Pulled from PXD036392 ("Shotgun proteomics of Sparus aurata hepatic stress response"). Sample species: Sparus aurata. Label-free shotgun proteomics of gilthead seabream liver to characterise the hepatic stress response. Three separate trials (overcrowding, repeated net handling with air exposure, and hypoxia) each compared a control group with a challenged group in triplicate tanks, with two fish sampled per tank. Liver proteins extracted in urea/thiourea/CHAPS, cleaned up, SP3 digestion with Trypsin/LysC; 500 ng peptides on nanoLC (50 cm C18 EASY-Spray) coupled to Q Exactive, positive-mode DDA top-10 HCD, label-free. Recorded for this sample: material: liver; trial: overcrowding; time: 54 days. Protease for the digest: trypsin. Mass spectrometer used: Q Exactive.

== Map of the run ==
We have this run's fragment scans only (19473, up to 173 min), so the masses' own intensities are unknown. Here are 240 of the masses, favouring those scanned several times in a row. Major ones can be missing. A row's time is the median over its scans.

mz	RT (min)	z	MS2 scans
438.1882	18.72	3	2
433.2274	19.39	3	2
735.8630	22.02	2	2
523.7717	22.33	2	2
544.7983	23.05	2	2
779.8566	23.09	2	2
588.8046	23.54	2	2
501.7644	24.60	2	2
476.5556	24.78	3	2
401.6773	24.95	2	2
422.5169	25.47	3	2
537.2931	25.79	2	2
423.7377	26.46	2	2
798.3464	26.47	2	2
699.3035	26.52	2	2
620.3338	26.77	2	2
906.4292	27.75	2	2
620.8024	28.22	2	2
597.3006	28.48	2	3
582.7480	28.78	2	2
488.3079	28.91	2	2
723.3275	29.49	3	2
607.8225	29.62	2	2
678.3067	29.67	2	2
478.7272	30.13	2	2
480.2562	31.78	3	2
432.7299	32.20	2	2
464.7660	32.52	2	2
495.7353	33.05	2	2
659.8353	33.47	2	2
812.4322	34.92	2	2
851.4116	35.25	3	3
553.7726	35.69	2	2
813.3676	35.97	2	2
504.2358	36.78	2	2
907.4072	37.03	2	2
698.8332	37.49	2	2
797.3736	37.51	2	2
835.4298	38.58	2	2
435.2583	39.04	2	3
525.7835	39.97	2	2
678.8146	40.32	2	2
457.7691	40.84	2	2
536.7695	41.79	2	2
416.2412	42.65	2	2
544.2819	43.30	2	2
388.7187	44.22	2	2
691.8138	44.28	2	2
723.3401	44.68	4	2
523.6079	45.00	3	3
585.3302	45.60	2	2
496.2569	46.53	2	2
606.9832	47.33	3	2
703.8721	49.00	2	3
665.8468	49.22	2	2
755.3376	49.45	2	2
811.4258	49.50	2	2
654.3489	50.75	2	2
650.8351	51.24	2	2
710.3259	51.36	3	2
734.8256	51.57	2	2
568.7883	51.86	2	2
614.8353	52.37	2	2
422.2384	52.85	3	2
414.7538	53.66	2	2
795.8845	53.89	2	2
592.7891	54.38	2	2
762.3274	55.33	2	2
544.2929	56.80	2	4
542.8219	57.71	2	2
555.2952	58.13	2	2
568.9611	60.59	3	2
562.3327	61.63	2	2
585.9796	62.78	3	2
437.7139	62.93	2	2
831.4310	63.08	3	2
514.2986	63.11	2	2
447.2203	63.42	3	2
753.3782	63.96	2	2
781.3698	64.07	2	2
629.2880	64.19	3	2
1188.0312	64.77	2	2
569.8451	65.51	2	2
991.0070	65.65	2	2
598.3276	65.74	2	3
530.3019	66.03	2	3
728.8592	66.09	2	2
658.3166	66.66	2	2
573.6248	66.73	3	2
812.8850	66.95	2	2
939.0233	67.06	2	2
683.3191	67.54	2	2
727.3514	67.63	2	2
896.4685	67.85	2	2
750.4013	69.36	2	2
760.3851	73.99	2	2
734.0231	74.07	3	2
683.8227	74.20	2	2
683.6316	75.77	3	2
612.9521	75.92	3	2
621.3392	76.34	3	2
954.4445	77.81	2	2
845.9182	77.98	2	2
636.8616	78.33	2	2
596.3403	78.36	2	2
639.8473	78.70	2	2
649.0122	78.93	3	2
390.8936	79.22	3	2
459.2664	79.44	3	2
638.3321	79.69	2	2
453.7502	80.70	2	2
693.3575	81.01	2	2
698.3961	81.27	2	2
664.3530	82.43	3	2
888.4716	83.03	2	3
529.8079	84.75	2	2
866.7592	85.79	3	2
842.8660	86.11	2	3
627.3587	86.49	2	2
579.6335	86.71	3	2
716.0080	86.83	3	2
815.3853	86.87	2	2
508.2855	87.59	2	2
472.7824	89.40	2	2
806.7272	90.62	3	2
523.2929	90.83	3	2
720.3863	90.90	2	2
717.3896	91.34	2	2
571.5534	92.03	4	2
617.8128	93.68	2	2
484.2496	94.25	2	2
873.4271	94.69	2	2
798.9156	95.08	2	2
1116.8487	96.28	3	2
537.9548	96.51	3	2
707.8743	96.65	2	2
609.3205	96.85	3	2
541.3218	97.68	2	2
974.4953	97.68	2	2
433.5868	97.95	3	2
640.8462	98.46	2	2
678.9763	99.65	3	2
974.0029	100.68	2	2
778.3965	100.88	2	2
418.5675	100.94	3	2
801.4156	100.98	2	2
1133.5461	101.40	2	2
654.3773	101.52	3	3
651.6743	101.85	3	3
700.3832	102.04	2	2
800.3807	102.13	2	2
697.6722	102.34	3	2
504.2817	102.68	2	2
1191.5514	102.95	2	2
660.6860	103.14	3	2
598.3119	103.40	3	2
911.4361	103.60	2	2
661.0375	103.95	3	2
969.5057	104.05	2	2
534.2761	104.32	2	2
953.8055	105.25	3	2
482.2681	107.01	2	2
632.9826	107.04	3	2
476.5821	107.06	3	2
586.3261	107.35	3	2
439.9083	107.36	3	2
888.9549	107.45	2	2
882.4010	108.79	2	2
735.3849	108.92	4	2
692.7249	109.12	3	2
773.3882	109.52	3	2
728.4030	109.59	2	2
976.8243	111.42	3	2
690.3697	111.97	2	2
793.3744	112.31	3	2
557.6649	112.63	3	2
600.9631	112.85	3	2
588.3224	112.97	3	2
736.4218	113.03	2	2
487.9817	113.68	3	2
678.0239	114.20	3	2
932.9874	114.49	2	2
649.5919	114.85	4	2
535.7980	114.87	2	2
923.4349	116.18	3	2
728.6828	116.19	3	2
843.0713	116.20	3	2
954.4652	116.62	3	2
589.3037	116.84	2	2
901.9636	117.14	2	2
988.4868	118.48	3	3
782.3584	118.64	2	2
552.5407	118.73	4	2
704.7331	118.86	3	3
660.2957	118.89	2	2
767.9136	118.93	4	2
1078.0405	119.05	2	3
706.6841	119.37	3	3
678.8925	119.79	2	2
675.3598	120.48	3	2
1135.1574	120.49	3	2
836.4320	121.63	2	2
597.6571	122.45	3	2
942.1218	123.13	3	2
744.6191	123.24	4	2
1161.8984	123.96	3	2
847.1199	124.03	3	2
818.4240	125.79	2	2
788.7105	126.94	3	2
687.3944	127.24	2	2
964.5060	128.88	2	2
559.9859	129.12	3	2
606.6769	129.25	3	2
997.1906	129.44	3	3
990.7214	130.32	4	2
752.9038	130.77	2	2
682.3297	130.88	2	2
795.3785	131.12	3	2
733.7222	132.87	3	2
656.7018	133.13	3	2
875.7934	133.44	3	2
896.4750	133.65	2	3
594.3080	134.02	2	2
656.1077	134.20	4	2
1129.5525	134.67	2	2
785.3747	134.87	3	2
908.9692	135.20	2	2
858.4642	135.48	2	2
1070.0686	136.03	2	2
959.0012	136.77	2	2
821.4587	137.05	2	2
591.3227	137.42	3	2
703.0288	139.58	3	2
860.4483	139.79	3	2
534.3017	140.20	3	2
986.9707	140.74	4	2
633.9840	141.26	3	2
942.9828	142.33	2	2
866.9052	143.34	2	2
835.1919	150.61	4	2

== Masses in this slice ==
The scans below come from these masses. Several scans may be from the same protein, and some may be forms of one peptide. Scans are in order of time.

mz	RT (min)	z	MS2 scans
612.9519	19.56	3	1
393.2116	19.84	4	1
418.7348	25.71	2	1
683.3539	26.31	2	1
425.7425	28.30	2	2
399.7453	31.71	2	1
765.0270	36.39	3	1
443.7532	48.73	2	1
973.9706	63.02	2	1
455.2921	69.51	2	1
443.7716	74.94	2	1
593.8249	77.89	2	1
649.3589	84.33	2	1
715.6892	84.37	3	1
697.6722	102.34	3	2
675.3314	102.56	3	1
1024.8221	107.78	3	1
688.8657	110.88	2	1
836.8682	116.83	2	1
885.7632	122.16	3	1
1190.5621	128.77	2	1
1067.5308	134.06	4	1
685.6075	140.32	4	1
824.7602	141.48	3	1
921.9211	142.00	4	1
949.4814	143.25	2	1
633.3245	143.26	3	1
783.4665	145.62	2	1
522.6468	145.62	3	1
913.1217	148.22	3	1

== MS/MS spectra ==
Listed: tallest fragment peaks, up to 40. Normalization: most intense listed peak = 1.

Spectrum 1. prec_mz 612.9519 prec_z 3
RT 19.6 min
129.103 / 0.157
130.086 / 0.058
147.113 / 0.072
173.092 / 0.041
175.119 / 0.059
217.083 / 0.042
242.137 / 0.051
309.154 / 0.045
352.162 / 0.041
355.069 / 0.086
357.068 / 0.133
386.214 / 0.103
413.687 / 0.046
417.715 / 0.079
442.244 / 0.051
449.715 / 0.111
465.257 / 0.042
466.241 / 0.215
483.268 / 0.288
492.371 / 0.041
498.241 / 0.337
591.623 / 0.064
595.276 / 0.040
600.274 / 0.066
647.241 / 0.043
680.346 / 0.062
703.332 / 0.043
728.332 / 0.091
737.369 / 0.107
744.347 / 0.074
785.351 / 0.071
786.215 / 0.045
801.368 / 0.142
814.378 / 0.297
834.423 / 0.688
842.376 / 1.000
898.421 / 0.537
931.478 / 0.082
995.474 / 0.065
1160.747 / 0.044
Ion assignments:
m/z 842.376: b9
m/z 834.423: y10-64
m/z 898.421: y10
m/z 498.241: y11^2
m/z 814.378: a9
m/z 483.268: y5
m/z 466.241: y5-17
m/z 801.368: y9
m/z 449.715: y10^2
m/z 737.369: y9-64
m/z 386.214: y4
m/z 728.332: b7
m/z 931.478: y11-64
m/z 417.715: y10-64^2
m/z 744.347: y8
m/z 785.351: b8
m/z 600.274: b6
m/z 995.474: y11
m/z 591.623: parent-64^3
m/z 680.346: y8-64
m/z 175.119: y1
m/z 242.137: y5^2
m/z 309.154: int(GGPP)
m/z 595.276: b14-18^2
Candidate: AREEGGQGGPPGGGM[Oxidation]PPGGR
Certainty: high
Protein: KH-type splicing regulatory protein (KHSRP, A0A671TKQ4)

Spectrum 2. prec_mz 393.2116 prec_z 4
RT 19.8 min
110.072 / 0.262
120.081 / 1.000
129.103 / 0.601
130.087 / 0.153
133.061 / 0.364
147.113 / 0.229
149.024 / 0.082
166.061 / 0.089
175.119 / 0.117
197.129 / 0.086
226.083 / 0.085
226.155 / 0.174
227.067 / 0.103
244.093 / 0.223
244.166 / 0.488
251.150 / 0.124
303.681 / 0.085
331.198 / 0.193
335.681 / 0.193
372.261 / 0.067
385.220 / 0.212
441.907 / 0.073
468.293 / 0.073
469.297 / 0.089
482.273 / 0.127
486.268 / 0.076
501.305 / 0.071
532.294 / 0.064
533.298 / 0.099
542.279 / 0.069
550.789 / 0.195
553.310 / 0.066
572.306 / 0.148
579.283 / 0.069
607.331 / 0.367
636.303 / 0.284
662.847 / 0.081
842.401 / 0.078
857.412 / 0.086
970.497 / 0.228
Ion assignments:
m/z 129.103: y1-18
m/z 244.166: y2
m/z 607.331: y10^2
m/z 147.113: y1
m/z 550.789: y9^2
m/z 226.155: y2-18
m/z 130.087: y1-17
m/z 662.847: y11-17^2
m/z 486.268: y8^2
m/z 501.305: y4
m/z 542.279: y9-17^2
m/z 372.261: y3
Candidate: IDQLERENAEKPK
Certainty: high
Protein: C1q domain-containing protein (A0A671X089)

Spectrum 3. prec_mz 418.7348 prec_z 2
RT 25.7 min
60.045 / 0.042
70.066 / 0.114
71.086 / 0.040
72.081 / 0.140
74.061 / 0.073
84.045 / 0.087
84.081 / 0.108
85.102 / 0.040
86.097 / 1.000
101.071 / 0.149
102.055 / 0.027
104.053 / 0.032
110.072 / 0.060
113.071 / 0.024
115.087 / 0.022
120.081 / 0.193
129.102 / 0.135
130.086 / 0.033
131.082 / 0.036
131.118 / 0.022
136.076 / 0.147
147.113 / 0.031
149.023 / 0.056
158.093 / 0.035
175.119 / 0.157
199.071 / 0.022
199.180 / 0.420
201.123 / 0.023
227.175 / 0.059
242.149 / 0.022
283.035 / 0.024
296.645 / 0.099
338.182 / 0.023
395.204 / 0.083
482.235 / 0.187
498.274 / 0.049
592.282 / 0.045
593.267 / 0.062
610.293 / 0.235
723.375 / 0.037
Ion assignments:
m/z 86.097: imm. L/I
m/z 199.180: a2
m/z 610.293: y5
m/z 482.235: y4
m/z 175.119: y1
m/z 101.071: imm. Q
m/z 136.076: imm. Y
m/z 296.645: y5-18^2
m/z 84.045: imm. Q-17
m/z 395.204: y3
m/z 593.267: y5-17
m/z 227.175: b2
m/z 592.282: y5-18
m/z 60.045: imm. S
m/z 723.375: y6
m/z 158.093: y1-17
m/z 338.182: y2
m/z 242.149: int(LQ)
Candidate: LLQSGYR
Certainty: fairly high
Protein: STEAP family member 4 (STEAP4, A0A671TTR3)

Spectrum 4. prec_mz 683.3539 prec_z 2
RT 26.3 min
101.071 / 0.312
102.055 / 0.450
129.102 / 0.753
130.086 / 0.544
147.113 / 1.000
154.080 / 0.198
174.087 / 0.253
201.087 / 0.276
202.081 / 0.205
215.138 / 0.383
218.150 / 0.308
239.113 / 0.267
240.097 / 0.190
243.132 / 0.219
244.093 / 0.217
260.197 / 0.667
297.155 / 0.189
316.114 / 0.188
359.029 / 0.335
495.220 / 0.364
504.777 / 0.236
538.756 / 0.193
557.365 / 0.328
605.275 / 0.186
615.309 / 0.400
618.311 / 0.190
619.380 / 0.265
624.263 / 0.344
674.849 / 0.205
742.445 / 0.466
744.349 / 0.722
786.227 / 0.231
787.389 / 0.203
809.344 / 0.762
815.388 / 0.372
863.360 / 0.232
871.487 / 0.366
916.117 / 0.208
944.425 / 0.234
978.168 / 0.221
Ion assignments:
m/z 147.113: y1
m/z 809.344: b7
m/z 129.102: y1-18
m/z 260.197: y2
m/z 130.086: y1-17
m/z 742.445: y7
m/z 102.055: imm. E
m/z 215.138: a2
m/z 871.487: y8
m/z 495.220: b4
m/z 624.263: b5
m/z 557.365: y5
m/z 101.071: imm. Q
m/z 504.777: y9^2
m/z 243.132: b2
Candidate: LEDHEGQPTVLK
Certainty: high
Protein: Cysteine--tRNA ligase, cytoplasmic (CARS1, A0A671X7Q2)

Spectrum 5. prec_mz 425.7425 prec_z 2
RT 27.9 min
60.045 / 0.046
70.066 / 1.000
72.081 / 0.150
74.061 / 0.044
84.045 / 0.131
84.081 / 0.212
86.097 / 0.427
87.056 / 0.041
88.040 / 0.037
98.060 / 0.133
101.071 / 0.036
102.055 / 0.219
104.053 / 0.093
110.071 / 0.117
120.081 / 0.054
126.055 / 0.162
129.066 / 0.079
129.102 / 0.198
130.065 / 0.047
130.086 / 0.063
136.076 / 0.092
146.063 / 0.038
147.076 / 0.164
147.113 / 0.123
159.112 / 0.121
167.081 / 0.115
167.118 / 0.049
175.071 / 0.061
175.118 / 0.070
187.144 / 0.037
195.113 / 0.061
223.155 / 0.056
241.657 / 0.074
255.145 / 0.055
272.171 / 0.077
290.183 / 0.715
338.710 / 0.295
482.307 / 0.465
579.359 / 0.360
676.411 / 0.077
Ion assignments:
m/z 70.066: imm. P
m/z 290.183: y5^2
m/z 482.307: y4
m/z 86.097: imm. L/I
m/z 579.359: y5
m/z 338.710: y6^2
m/z 147.076: a2
m/z 676.411: y6
m/z 272.171: y2
m/z 241.657: y4^2
m/z 175.118: y1
m/z 175.071: b2
m/z 195.113: int(PP)
m/z 255.145: y2-17
m/z 167.118: int(PP-28)
m/z 60.045: a1
Candidate: SSPPPLPR
Certainty: high
Protein: Aldehyde dehydrogenase 16 family, member A1 (aldh16a1, A0A671X9Q7)

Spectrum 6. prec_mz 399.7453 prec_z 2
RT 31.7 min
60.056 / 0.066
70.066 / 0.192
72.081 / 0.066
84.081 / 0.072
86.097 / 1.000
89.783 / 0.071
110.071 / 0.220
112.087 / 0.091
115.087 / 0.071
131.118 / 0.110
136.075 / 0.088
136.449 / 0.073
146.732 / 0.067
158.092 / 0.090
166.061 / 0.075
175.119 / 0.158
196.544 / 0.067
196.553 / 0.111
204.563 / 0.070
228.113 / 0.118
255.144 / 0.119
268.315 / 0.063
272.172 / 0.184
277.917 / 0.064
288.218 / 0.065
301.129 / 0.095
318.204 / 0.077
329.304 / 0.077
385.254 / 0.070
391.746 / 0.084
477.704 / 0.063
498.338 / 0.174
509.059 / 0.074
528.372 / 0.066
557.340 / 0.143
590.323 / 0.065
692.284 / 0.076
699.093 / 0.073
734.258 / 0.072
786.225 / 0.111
Ion assignments:
m/z 86.097: imm. L/I
m/z 70.066: imm. P
m/z 272.172: y2
m/z 175.119: y1
m/z 557.340: y5
m/z 255.144: y2-17
m/z 112.087: imm. R-17
m/z 158.092: y1-17
m/z 385.254: y3
Candidate: LQTALPR
Certainty: medium
Protein: Distal membrane arm assembly component 2 like (ATP5S, A0A2D1CGX5), if the peptide is right

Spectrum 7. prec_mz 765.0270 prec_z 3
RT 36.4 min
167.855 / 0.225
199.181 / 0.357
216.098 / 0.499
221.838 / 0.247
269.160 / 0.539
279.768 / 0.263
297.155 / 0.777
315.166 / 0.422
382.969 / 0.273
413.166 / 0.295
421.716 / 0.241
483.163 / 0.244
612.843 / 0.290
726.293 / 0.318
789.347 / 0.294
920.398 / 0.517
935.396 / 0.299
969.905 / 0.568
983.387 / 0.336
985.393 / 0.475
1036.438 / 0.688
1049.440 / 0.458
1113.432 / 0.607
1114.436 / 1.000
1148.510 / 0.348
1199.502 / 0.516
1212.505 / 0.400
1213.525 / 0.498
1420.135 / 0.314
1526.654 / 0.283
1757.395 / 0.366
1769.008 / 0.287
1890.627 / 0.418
Ion assignments:
m/z 1036.438: y9
m/z 969.905: y17^2
m/z 1199.502: y10
m/z 199.181: a2
m/z 935.396: y8
m/z 1526.654: y13
Candidate: LLKPGEEPTEYTDDEEGKDK
Certainty: fairly high
Protein: Membrane-associated progesterone receptor component 1 (PGRMC1, A0A671UIM2)

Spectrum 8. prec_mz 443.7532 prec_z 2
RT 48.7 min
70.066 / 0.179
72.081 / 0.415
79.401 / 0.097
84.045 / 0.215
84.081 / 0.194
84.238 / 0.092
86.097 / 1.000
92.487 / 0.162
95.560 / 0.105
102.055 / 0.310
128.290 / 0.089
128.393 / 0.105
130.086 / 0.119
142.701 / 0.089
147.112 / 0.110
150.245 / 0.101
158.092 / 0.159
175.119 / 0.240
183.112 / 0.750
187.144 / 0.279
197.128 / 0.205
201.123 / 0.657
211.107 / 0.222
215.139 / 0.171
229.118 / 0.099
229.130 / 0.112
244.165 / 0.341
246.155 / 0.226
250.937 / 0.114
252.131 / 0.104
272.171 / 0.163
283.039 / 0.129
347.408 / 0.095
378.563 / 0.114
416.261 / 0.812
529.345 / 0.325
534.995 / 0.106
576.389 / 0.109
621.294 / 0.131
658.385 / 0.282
Ion assignments:
m/z 86.097: imm. L/I
m/z 416.261: y4
m/z 201.123: a2
m/z 72.081: imm. V
m/z 529.345: y5
m/z 102.055: a1
m/z 658.385: y6
m/z 175.119: y1
m/z 246.155: y2
m/z 211.107: b2-18
m/z 84.045: imm. E-18
m/z 158.092: y1-17
m/z 229.130: y2-17
m/z 229.118: b2
Candidate: EVELGIAR
Certainty: high
Protein: Aldehyde dehydrogenase 16 family, member A1 (aldh16a1, A0A671X9Q7)

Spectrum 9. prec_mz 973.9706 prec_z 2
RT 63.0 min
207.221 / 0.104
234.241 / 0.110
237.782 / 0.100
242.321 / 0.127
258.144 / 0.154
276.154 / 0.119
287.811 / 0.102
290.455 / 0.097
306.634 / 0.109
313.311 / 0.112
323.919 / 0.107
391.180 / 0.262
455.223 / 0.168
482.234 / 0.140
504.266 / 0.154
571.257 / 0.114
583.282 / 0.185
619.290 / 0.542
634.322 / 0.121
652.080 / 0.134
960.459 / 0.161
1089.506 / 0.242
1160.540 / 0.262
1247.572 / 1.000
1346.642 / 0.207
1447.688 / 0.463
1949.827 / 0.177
Ion assignments:
m/z 1247.572: y11
m/z 619.290: y5
m/z 1447.688: y13
m/z 391.180: y3
m/z 1160.540: y10
m/z 1089.506: y9
m/z 1346.642: y12
m/z 583.282: b7-18
m/z 960.459: y8
m/z 258.144: y2-18
m/z 504.266: y4
m/z 482.234: b6-18
m/z 276.154: y2
Candidate: GGLSGQTVSAENNIDIDEK
Certainty: high
Protein: Eukaryotic translation initiation factor 4E family member 3 (EIF4E3, A0A671XNK0)

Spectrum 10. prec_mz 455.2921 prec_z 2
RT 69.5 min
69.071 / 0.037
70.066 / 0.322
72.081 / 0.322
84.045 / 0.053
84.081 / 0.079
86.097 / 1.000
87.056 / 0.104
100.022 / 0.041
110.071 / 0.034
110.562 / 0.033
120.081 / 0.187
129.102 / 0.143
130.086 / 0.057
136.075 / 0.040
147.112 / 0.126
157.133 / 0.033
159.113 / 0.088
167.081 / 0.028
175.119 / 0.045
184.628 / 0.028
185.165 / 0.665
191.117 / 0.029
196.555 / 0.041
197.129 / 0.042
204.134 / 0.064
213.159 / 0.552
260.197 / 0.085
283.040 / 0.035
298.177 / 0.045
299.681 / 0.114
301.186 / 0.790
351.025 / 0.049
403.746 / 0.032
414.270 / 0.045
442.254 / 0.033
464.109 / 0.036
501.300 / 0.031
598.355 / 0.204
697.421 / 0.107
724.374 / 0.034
Ion assignments:
m/z 86.097: imm. L/I
m/z 301.186: y3
m/z 185.165: a2
m/z 213.159: b2
m/z 70.066: imm. P
m/z 72.081: imm. V
m/z 598.355: y6
m/z 129.102: y1-18
m/z 147.112: y1
m/z 299.681: y6^2
m/z 697.421: y7
m/z 84.081: imm. K-17
m/z 204.134: y2
m/z 130.086: y1-17
m/z 298.177: int(PSL)
m/z 414.270: y4
m/z 197.129: int(VP)
m/z 501.300: y5
Candidate: IVVPSLPGK
Certainty: high
Protein: Sorting nexin 12 (SNX12, A0A671VAL4)

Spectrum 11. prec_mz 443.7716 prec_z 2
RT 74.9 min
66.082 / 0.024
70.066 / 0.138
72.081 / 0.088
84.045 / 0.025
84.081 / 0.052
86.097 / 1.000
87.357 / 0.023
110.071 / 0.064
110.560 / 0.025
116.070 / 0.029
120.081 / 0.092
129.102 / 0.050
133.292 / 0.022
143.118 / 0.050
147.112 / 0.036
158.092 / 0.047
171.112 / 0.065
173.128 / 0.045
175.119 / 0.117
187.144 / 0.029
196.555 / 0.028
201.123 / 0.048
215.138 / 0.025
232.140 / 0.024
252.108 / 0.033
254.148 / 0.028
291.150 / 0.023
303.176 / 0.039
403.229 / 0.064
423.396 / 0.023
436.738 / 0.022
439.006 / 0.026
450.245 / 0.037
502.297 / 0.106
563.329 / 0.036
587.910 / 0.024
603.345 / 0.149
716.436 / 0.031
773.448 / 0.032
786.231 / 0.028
Ion assignments:
m/z 86.097: imm. L/I
m/z 603.345: y5
m/z 175.119: y1
m/z 502.297: y4
m/z 72.081: imm. V
m/z 171.112: b2
m/z 403.229: y3
m/z 143.118: a2
m/z 201.123: int(TV)
m/z 158.092: y1-17
m/z 173.128: int(TV-28)
m/z 773.448: y7
m/z 187.144: int(LT-28)
m/z 215.138: int(LT)
Candidate: LGLTVLDR
Certainty: high
Protein: STEAP family member 4 (STEAP4, A0A671TTR3)

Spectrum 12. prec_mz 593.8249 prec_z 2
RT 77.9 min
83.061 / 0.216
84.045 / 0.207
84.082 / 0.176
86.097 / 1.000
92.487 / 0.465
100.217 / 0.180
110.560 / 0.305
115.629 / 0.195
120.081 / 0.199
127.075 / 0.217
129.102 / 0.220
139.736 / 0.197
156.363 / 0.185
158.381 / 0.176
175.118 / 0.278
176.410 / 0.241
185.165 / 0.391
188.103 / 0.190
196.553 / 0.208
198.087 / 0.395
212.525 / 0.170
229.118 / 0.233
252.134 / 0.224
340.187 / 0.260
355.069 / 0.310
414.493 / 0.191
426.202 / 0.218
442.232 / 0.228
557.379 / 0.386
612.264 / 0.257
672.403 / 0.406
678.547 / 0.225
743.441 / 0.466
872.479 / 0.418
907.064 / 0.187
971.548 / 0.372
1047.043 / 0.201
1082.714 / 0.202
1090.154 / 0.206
Ion assignments:
m/z 86.097: imm. L/I
m/z 743.441: y7
m/z 872.479: y8
m/z 672.403: y6
m/z 198.087: b2-18
m/z 557.379: y5
m/z 971.548: y9
m/z 175.118: y1
m/z 612.264: b6-18
m/z 229.118: int(VE)
m/z 426.202: b4-18
m/z 84.045: imm. E-18
m/z 188.103: a2
Candidate: QSVEADIVGLR
Certainty: high
Protein: Keratin 18a, tandem duplicate 1 (LOC115585319, A0A671U6B7) (or a close relative)

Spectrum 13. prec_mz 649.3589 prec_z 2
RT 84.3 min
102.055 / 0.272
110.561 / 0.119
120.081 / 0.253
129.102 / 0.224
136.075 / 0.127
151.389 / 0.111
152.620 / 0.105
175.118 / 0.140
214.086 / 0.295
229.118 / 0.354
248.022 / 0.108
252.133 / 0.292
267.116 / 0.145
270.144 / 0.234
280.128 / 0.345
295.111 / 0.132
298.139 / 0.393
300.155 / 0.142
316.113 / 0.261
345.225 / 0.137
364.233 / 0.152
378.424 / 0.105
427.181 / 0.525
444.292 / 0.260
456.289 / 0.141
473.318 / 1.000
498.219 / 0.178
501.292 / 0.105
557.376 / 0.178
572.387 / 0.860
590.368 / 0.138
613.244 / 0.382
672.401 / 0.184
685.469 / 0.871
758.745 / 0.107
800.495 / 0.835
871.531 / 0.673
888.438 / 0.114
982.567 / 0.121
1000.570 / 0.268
Ion assignments:
m/z 473.318: y4
m/z 685.469: y6
m/z 572.387: y5
m/z 800.495: y7
m/z 871.531: y8
m/z 427.181: b4
m/z 298.139: b3
m/z 613.244: b6
m/z 229.118: int(VE)
m/z 280.128: b3-18
m/z 102.055: imm. E
m/z 1000.570: y9
m/z 316.113: int(EAD)
m/z 270.144: a3
m/z 129.102: y1-18
m/z 498.219: b5
m/z 300.155: int(VEA)
m/z 456.289: y4-17
m/z 982.567: y9-18
Candidate: [Gln->pyro-Glu]-QSVEADIVGLRK
Certainty: high
Protein: Keratin 18a, tandem duplicate 1 (LOC115585319, A0A671U6B7) (or a close relative)

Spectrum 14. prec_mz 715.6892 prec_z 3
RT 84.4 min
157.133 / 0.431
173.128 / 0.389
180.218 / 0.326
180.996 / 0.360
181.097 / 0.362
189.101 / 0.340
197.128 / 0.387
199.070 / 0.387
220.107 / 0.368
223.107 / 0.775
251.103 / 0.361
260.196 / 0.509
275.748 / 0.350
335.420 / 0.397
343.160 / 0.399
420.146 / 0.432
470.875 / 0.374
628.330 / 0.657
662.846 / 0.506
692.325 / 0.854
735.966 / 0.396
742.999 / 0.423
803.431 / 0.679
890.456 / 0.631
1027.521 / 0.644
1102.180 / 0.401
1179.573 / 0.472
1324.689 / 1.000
Ion assignments:
m/z 1324.689: y12
m/z 223.107: a2
m/z 803.431: y7
m/z 1027.521: y9
m/z 890.456: y8
m/z 260.196: y2
m/z 662.846: y12^2
m/z 343.160: int(DIN)
m/z 251.103: b2
Candidate: YSEDINVPTVHSPSEVMIK
Certainty: fairly high
Protein: NAD(P)H oxidoreductase RTN4IP1, mitochondrial (LOC115573975, A0A671WCM4)

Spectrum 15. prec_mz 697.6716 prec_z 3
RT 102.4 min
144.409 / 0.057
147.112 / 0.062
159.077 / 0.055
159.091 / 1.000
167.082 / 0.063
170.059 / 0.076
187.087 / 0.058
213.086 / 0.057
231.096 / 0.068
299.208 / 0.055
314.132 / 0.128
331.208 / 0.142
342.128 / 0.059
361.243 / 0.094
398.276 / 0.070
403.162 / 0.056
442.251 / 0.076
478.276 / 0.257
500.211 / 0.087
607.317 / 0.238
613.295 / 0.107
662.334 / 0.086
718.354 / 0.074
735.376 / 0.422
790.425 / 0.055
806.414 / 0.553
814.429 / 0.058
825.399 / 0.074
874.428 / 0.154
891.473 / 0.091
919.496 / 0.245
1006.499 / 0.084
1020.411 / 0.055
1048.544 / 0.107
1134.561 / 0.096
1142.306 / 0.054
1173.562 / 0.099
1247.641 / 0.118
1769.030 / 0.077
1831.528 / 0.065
Ion assignments:
m/z 159.091: imm. W
m/z 314.132: int(PSE)
m/z 1247.641: y11
m/z 613.295: int(PSEWL)
m/z 1134.561: y10
m/z 361.243: y3
m/z 891.473: y8
m/z 500.211: int(WPSE)
m/z 662.334: y6
m/z 1006.499: y9
m/z 825.399: y14^2
m/z 147.112: y1
m/z 403.162: int(SEW)
m/z 159.077: b2
m/z 790.425: y7
Candidate: ASWPSEWLQDTKGEDTLK
Certainty: high
Protein: Glutathione S-transferase rho (LOC115578778, A0A671U4W1)

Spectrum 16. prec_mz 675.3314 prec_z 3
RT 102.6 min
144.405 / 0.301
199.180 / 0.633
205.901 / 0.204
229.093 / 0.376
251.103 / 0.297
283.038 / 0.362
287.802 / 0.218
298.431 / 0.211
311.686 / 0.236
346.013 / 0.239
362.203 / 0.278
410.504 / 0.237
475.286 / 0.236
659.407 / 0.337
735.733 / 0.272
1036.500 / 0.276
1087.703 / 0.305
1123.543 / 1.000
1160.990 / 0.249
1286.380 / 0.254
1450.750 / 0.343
Ion assignments:
m/z 229.093: b2
m/z 659.407: y6
m/z 362.203: y3
m/z 475.286: y4
Candidate: NNIQMQTQDYEALLNTK
Certainty: fairly high
Protein: Keratin 18a, tandem duplicate 1 (LOC115585319, A0A671U6B7) (or a close relative)

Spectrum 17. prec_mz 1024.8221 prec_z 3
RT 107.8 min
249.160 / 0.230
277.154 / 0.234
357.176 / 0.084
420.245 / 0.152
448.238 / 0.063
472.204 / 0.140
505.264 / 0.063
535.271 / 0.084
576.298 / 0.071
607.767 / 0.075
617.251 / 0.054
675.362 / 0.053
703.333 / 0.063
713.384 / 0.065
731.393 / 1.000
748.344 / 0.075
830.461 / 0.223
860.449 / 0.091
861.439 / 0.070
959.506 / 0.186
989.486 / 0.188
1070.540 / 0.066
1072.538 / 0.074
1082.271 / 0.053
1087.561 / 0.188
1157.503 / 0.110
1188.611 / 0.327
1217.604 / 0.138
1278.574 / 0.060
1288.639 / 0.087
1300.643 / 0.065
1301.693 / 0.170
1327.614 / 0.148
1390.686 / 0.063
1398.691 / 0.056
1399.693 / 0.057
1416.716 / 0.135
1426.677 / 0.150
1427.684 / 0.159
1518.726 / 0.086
Ion assignments:
m/z 989.486: y9
m/z 1427.684: b13+i
m/z 1426.677: b13
m/z 1327.614: b12
m/z 1217.604: y11
m/z 1157.503: b10
m/z 860.449: y8
m/z 1288.639: y12
m/z 1518.726: y14
m/z 357.176: int(VQE)
m/z 607.767: b11^2
m/z 576.298: y5
m/z 1070.540: y10-18
m/z 448.238: y4
m/z 1399.693: a13+i
m/z 1398.691: a13
m/z 675.362: y6
Candidate: VAEEDERQAEGLVQETAEVEQGVQETAK
Certainty: fairly high
Protein: NAD(P)H oxidoreductase RTN4IP1, mitochondrial (LOC115573975, A0A671WCM4)

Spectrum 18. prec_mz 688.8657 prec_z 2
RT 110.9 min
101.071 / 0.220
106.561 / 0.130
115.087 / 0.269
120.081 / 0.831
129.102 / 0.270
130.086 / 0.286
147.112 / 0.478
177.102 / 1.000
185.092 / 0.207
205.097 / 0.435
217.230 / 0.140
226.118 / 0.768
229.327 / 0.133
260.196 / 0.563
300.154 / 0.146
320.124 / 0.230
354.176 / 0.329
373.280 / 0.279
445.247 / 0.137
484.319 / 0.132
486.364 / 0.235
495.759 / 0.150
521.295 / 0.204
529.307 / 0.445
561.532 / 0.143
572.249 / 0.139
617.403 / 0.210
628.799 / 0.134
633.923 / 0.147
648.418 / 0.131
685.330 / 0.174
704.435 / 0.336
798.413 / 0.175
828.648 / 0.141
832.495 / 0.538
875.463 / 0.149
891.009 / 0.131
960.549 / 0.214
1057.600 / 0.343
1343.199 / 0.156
Ion assignments:
m/z 177.102: a2
m/z 120.081: imm. F
m/z 226.118: int(PQ)
m/z 260.196: y2
m/z 832.495: y7
m/z 147.112: y1
m/z 529.307: y9^2
m/z 205.097: b2
m/z 1057.600: y9
m/z 704.435: y6
m/z 354.176: int(PQQ)
m/z 130.086: y1-17
m/z 373.280: y3
m/z 129.102: y1-18
m/z 486.364: y4
m/z 320.124: b3
m/z 101.071: imm. Q
m/z 960.549: y8
m/z 617.403: y5
m/z 685.330: int(PQQSML)
m/z 572.249: int(PQQSM)
m/z 445.247: int(SMLL)
Candidate: GFDPQQSMLLLK
Certainty: high
Protein: Kynureninase (KYNU, A0A671YUM8)

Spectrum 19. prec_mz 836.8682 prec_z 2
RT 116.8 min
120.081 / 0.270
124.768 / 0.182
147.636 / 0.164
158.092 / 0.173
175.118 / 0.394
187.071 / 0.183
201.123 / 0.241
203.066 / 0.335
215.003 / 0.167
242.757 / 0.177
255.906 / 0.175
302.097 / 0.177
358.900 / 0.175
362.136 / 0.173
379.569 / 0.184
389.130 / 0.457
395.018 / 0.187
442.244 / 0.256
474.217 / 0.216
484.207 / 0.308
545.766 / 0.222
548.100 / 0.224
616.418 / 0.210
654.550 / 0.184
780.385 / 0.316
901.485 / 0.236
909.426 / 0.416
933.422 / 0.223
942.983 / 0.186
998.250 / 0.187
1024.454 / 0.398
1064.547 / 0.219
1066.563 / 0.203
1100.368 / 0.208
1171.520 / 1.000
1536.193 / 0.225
Ion assignments:
m/z 1171.520: y9
m/z 389.130: b4
m/z 909.426: y7
m/z 1024.454: y8
m/z 175.118: y1
m/z 203.066: b2
m/z 780.385: y6
m/z 484.207: b5-18
m/z 120.081: imm. F
m/z 187.071: int(EG)
m/z 302.097: int(DEG)
m/z 158.092: y1-17
Candidate: SDEGLFDESFIEER
Certainty: high
Protein: Sorting nexin 12 (SNX12, A0A671VAL4)

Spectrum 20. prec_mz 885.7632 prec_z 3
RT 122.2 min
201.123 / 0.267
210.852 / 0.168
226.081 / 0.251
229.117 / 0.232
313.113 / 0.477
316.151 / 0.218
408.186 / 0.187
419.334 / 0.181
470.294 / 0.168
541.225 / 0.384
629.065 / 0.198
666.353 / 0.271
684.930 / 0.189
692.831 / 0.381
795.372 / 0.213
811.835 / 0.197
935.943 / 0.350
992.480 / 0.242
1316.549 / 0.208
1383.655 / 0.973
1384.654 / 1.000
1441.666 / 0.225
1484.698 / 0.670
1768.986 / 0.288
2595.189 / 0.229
Ion assignments:
m/z 1384.654: y11+i
m/z 1383.655: y11
m/z 1484.698: y12
m/z 313.113: b3-18
m/z 541.225: b5-18
m/z 935.943: y16^2
m/z 666.353: y5
m/z 201.123: int(SI)
m/z 226.081: b2-18
m/z 992.480: y17^2
m/z 229.117: int(ID)
m/z 316.151: int(SID)
Candidate: ENSIDILGDTITPYNVEDSERFK
Certainty: low
Protein: CXXC motif containing zinc binding protein (CZIB, A0A671UP49), if the peptide is right

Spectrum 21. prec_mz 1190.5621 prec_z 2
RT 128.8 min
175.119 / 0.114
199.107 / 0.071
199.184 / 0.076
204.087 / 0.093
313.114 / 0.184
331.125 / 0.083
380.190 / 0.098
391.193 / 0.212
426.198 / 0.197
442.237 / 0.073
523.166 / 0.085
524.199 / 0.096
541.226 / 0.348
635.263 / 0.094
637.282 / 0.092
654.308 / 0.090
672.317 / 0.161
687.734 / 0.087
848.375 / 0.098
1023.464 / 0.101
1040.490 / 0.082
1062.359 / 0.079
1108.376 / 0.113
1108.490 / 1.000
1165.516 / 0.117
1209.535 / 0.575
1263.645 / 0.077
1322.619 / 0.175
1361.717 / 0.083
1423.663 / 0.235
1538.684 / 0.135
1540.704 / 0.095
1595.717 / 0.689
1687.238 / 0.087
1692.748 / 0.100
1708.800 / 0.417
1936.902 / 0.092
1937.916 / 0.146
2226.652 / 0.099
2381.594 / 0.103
Ion assignments:
m/z 1108.490: y9
m/z 1595.717: y14
m/z 1209.535: y10
m/z 1708.800: y15
m/z 541.226: b5-18
m/z 1423.663: y12
m/z 391.193: y3
m/z 426.198: b4-18
m/z 313.114: b3-18
m/z 1322.619: y11
m/z 672.317: b6
m/z 1937.916: y17+i
m/z 1538.684: y13
m/z 175.119: y1
m/z 848.375: y7
m/z 635.263: y5
m/z 1936.902: y17
m/z 654.308: b6-18
m/z 331.125: b3
m/z 1040.490: b10-18
m/z 199.107: int(TP)
Candidate: ENSIDILGDTITPYNVEDSER
Certainty: high
Protein: CXXC motif containing zinc binding protein (CZIB, A0A671UP49)

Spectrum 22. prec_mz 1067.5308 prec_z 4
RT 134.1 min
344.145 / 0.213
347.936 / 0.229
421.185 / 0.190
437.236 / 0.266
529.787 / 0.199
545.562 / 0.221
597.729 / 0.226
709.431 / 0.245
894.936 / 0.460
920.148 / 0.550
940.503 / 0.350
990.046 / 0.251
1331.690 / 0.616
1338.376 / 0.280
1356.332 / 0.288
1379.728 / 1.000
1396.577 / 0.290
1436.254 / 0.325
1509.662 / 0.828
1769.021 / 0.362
Ion assignments:
m/z 1379.728: y24^2
m/z 1509.662: b13
m/z 920.148: y24^3
m/z 1436.254: y25^2
m/z 1396.577: b12
m/z 1356.332: y35^3
m/z 437.236: int(PPLE)
m/z 709.431: y6
m/z 344.145: int(IDD)
Candidate: SIDDLDEEENHVLPPLEESQVTQELREEVQGPPQVIR
Certainty: low
Protein: Acyl-CoA-binding domain-containing protein 5 (ACBD5, A0A671WJU3), if the peptide is right

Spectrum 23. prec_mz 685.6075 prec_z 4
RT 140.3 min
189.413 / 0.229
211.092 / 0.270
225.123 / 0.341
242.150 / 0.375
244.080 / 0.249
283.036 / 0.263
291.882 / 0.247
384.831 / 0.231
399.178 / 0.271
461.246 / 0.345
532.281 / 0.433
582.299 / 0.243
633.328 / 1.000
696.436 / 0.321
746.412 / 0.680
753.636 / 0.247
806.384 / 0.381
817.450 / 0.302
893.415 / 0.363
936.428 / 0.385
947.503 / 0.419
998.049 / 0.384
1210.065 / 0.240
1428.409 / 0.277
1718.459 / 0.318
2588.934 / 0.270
Ion assignments:
m/z 633.328: y6
m/z 746.412: y7
m/z 532.281: y5
m/z 998.049: y18^2
m/z 242.150: b2
m/z 461.246: y4
m/z 225.123: b2-17
m/z 817.450: y8
Candidate: LQEDMQSVLERLHTLEALTASQAR
Certainty: fairly high
Protein: Acyl-CoA-binding domain-containing protein 5 (ACBD5, A0A671WJU3)

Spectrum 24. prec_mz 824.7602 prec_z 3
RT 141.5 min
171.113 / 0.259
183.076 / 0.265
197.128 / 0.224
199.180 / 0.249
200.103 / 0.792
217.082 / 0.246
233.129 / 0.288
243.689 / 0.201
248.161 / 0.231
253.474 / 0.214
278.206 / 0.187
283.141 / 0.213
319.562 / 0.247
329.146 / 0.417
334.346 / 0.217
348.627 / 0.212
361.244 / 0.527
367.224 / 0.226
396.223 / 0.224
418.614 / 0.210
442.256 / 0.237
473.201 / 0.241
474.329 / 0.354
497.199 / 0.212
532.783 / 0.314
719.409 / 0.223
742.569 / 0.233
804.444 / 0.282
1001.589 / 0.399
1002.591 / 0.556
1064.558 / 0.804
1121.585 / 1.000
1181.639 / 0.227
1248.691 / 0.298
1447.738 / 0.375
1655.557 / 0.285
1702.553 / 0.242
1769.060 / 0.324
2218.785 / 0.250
Ion assignments:
m/z 1121.585: y10
m/z 1064.558: y9
m/z 361.244: y3
m/z 474.329: y4
m/z 532.783: y9^2
m/z 804.444: y7
m/z 171.113: b2
m/z 396.223: int(QLGP)
Candidate: VAFYTALTDAGQLGPYNTDITLK
Certainty: fairly high
Protein: C1q domain-containing protein (A0A671X089)

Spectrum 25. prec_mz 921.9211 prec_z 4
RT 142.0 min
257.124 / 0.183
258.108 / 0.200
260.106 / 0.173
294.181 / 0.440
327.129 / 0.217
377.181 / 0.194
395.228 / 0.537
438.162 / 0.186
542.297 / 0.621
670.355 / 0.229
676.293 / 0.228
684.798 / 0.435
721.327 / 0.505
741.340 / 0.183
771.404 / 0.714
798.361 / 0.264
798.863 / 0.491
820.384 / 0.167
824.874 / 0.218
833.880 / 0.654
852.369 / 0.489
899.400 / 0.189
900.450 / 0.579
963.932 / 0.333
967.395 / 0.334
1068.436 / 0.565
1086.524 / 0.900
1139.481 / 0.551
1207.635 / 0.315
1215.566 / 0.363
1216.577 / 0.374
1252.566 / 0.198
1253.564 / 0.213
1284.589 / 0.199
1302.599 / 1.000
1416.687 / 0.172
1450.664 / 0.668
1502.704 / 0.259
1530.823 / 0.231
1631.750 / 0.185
Ion assignments:
m/z 1302.599: y10
m/z 1086.524: y8
m/z 771.404: y6
m/z 833.880: b15^2
m/z 542.297: y4
m/z 900.450: y7
m/z 395.228: y3
m/z 798.863: b14^2+i
m/z 294.181: y2
m/z 684.798: b12^2
m/z 1216.577: y9+i
m/z 1215.566: y9
m/z 798.361: b14^2
m/z 1502.704: y12
m/z 670.355: y5
m/z 824.874: b15-18^2
m/z 1253.564: b11
m/z 258.108: int(QE)
m/z 1284.589: y10-18
m/z 377.181: int(TQF)
m/z 899.400: b16^2
m/z 1631.750: y13
m/z 257.124: int(QQ)
m/z 741.340: b13^2
m/z 260.106: int(MQ)
Candidate: EALKDEHDDLSDLNAMQQESLSEWETQFTFK
Certainty: high
Protein: Membrane-associated progesterone receptor component 1 (PGRMC1, A0A671UIM2)

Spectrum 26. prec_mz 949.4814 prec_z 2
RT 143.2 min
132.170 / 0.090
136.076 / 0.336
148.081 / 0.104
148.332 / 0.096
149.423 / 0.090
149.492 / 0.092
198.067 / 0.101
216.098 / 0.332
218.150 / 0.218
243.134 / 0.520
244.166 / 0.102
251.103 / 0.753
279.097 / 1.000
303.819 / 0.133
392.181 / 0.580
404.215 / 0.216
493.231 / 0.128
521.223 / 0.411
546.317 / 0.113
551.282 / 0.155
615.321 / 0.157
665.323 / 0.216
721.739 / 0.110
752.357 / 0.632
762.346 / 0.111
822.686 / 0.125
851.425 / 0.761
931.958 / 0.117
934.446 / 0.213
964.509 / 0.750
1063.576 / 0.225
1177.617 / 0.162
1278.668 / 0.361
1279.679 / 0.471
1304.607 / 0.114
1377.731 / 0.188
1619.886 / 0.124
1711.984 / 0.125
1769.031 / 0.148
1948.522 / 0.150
Ion assignments:
m/z 279.097: b2
m/z 851.425: y8
m/z 251.103: a2
m/z 964.509: y9
m/z 752.357: y7
m/z 392.181: b3
m/z 243.134: int(LE)
m/z 1279.679: y12+i
m/z 521.223: b4
m/z 1278.668: y12
m/z 136.076: imm. Y
m/z 216.098: int(TN)
m/z 1063.576: y10
m/z 218.150: y2
m/z 404.215: y4
m/z 665.323: y6
m/z 934.446: b8
m/z 1377.731: y13
m/z 1177.617: y11
m/z 551.282: y5
m/z 493.231: a4
Candidate: DYLEVTNVIVSNFGEAK
Certainty: high
Protein: PYD and CARD domain containing (LOC115567534, A0A671Y314)

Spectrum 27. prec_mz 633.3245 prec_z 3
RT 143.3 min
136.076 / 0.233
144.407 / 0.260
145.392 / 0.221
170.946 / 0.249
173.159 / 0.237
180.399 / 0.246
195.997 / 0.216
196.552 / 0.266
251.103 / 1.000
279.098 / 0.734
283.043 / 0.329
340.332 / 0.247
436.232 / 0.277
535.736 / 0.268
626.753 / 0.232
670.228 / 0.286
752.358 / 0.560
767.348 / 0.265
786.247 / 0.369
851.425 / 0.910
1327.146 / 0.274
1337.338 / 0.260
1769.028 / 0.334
The same neutral mass as scan 26, in a different charge state and at about the same time. Recurring here: that scan's b2, y7 and y8.
Ion assignments:
m/z 251.103: a2
m/z 851.425: y8
m/z 279.098: b2
m/z 752.358: y7
m/z 136.076: imm. Y
Candidate: DYLEVTNVIVSNFGEAK
Certainty: low
Protein: PYD and CARD domain containing (LOC115567534, A0A671Y314), if the peptide is right

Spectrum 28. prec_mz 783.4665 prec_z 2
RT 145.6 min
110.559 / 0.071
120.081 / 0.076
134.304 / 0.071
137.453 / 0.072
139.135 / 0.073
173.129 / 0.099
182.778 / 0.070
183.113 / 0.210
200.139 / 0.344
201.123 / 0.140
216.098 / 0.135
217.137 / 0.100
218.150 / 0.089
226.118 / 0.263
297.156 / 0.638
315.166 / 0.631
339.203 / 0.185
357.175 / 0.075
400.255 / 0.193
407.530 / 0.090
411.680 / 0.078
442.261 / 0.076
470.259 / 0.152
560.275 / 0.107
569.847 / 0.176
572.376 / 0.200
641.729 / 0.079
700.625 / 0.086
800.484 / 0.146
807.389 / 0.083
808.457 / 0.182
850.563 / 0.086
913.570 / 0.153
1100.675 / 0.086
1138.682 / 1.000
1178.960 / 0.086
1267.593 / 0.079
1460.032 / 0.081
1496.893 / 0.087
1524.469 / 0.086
Ion assignments:
m/z 1138.682: y10
m/z 297.156: b3-18
m/z 315.166: b3
m/z 200.139: y2-18
m/z 226.118: int(PQ)
m/z 183.113: b2-18
m/z 572.376: y5
m/z 339.203: int(IPQ)
m/z 569.847: y10^2
m/z 913.570: y8
m/z 470.259: int(QILD)
m/z 800.484: y7
m/z 201.123: b2
m/z 216.098: int(TN)
m/z 173.129: a2
m/z 218.150: y2
m/z 357.175: int(LDQ)
Candidate: VTNIPQILDQLLAK
Certainty: high
Protein: a variant or close relative of PYD and CARD domain containing (LOC115567534, A0A671Y314)

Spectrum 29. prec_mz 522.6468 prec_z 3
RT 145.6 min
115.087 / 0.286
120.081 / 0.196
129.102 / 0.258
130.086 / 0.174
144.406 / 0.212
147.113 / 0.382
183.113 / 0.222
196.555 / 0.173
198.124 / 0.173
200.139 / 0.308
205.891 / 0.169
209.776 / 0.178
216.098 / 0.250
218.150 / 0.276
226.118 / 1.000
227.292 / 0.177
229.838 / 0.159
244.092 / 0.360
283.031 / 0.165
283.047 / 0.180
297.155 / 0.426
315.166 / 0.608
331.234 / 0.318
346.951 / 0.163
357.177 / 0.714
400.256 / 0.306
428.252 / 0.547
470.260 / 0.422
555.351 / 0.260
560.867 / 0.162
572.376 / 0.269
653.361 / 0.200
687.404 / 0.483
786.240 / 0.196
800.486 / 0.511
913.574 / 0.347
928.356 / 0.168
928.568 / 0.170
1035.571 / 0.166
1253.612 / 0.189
Same neutral mass as scan 28, at another charge and at about the same time. Shared peaks include scan 28's b3, y2, y5, y7 and y8.
Ion assignments:
m/z 226.118: int(PQ)
m/z 357.177: int(LDQ)
m/z 315.166: b3
m/z 428.252: b4
m/z 800.486: y7
m/z 687.404: y6
m/z 297.155: b3-18
m/z 470.260: int(QILD)
m/z 147.113: y1
m/z 244.092: int(DQ)
m/z 913.574: y8
m/z 331.234: y3
m/z 200.139: y2-18
m/z 400.256: a4
m/z 218.150: y2
m/z 572.376: y5
m/z 555.351: y5-17
m/z 129.102: y1-18
m/z 216.098: int(TN)
m/z 183.113: b2-18
m/z 653.361: b6
m/z 130.086: y1-17
m/z 198.124: int(PQ-28)
Candidate: VTNIPQILDQLLAK
Certainty: high
Protein: a variant or close relative of PYD and CARD domain containing (LOC115567534, A0A671Y314)

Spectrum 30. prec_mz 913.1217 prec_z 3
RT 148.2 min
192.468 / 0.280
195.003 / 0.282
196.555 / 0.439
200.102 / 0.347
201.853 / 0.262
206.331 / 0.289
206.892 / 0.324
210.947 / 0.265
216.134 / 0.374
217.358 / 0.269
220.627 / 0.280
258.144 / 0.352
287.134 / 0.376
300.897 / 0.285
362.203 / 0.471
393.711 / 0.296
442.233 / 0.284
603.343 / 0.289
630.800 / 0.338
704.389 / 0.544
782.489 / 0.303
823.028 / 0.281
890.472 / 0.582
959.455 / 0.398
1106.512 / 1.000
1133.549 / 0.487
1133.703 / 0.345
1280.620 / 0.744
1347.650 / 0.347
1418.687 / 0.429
Ion assignments:
m/z 1280.620: y11
m/z 890.472: y8
m/z 704.389: y7
m/z 1133.549: y10
m/z 959.455: b10
m/z 287.134: int(SAQ)
m/z 258.144: b3
m/z 603.343: y6
Candidate: SLGMGVEDAVSAQLVFDQWTANASKL
Certainty: fairly high
Protein: Ketimine reductase mu-crystallin (CRYM, A0A671WTW6)

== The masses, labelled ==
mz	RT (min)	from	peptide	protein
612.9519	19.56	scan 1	AREEGGQGGPPGGGM[Oxidation]PPGGR	KHSRP
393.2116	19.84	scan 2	IDQLERENAEKPK	C1q domain-containing protein (A0A671X089)
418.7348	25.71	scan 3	LLQSGYR	STEAP4
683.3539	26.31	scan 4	LEDHEGQPTVLK	CARS1
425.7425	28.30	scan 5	SSPPPLPR	aldh16a1
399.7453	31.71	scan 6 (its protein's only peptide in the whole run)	LQTALPR (uncertain)	ATP5S, if the peptide is right (rests on one peptide)
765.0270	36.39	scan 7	LLKPGEEPTEYTDDEEGKDK	PGRMC1
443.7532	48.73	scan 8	EVELGIAR	aldh16a1
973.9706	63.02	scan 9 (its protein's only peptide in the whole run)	GGLSGQTVSAENNIDIDEK	EIF4E3 (rests on one peptide)
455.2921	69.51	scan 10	IVVPSLPGK	SNX12
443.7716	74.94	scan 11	LGLTVLDR	STEAP4
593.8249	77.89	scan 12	QSVEADIVGLR	Keratin 18a, tandem duplicate 1 (A0A671U6B7) (or a close relative)
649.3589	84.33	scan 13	[Gln->pyro-Glu]-QSVEADIVGLRK	Keratin 18a, tandem duplicate 1 (A0A671U6B7) (or a close relative)
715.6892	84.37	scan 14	YSEDINVPTVHSPSEVMIK	NAD(P)H oxidoreductase RTN4IP1, mitochondrial (A0A671WCM4)
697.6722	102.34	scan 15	ASWPSEWLQDTKGEDTLK	Glutathione S-transferase rho (A0A671U4W1)
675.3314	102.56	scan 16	NNIQMQTQDYEALLNTK	Keratin 18a, tandem duplicate 1 (A0A671U6B7) (or a close relative)
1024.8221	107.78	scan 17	VAEEDERQAEGLVQETAEVEQGVQETAK	NAD(P)H oxidoreductase RTN4IP1, mitochondrial (A0A671WCM4)
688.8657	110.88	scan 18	GFDPQQSMLLLK	KYNU
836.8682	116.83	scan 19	SDEGLFDESFIEER	SNX12
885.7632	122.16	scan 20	ENSIDILGDTITPYNVEDSERFK (uncertain)	CZIB, if the peptide is right
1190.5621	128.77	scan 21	ENSIDILGDTITPYNVEDSER	CZIB
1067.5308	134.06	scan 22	SIDDLDEEENHVLPPLEESQVTQELREEVQGPPQVIR (uncertain)	ACBD5, if the peptide is right
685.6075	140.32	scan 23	LQEDMQSVLERLHTLEALTASQAR	ACBD5
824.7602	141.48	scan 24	VAFYTALTDAGQLGPYNTDITLK	C1q domain-containing protein (A0A671X089)
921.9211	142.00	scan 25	EALKDEHDDLSDLNAMQQESLSEWETQFTFK	PGRMC1
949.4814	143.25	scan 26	DYLEVTNVIVSNFGEAK	PYD and CARD domain containing (A0A671Y314)
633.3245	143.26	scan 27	DYLEVTNVIVSNFGEAK (uncertain)	PYD and CARD domain containing (A0A671Y314), if the peptide is right
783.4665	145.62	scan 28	VTNIPQILDQLLAK	a variant or close relative of PYD and CARD domain containing (A0A671Y314)
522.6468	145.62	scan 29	VTNIPQILDQLLAK	a variant or close relative of PYD and CARD domain containing (A0A671Y314)
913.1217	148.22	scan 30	SLGMGVEDAVSAQLVFDQWTANASKL	CRYM

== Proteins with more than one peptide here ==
- Scans 2 and 24: 2 peptides of C1q domain-containing protein (A0A671X089). These scans cover residues 250-285 of its 395 residues.
- Scans 3 and 11: 2 peptides of STEAP family member 4 (STEAP4, A0A671TTR3). These scans cover residues 50-56 and 186-193 of its 481 residues.
- Scans 5 and 8: 2 peptides of Aldehyde dehydrogenase 16 family, member A1 (aldh16a1, A0A671X9Q7). These scans cover residues 476-483 and 613-620 of its 799 residues.
- Scans 7 and 25: 2 peptides of Membrane-associated progesterone receptor component 1 (PGRMC1, A0A671UIM2). These scans cover residues 122-152 and 159-178 of its 181 residues.
- Scans 10 and 19: 2 peptides of Sorting nexin 12 (SNX12, A0A671VAL4). These scans cover residues 86-94 and 104-117 of its 160 residues.
- Scans 12, 13 and 16: 3 peptides of Keratin 18a, tandem duplicate 1 (LOC115585319, A0A671U6B7). These scans cover residues 177-188 and 355-371 of its 427 residues.
- Scans 14 and 17: 2 peptides of NAD(P)H oxidoreductase RTN4IP1, mitochondrial (LOC115573975, A0A671WCM4). These scans cover residues 68-86 and 405-432 of its 434 residues.
- Scans 26, 28 and 29: 2 peptides of PYD and CARD domain containing (LOC115567534, A0A671Y314) or of its close relatives. Scan 27 may belong here too.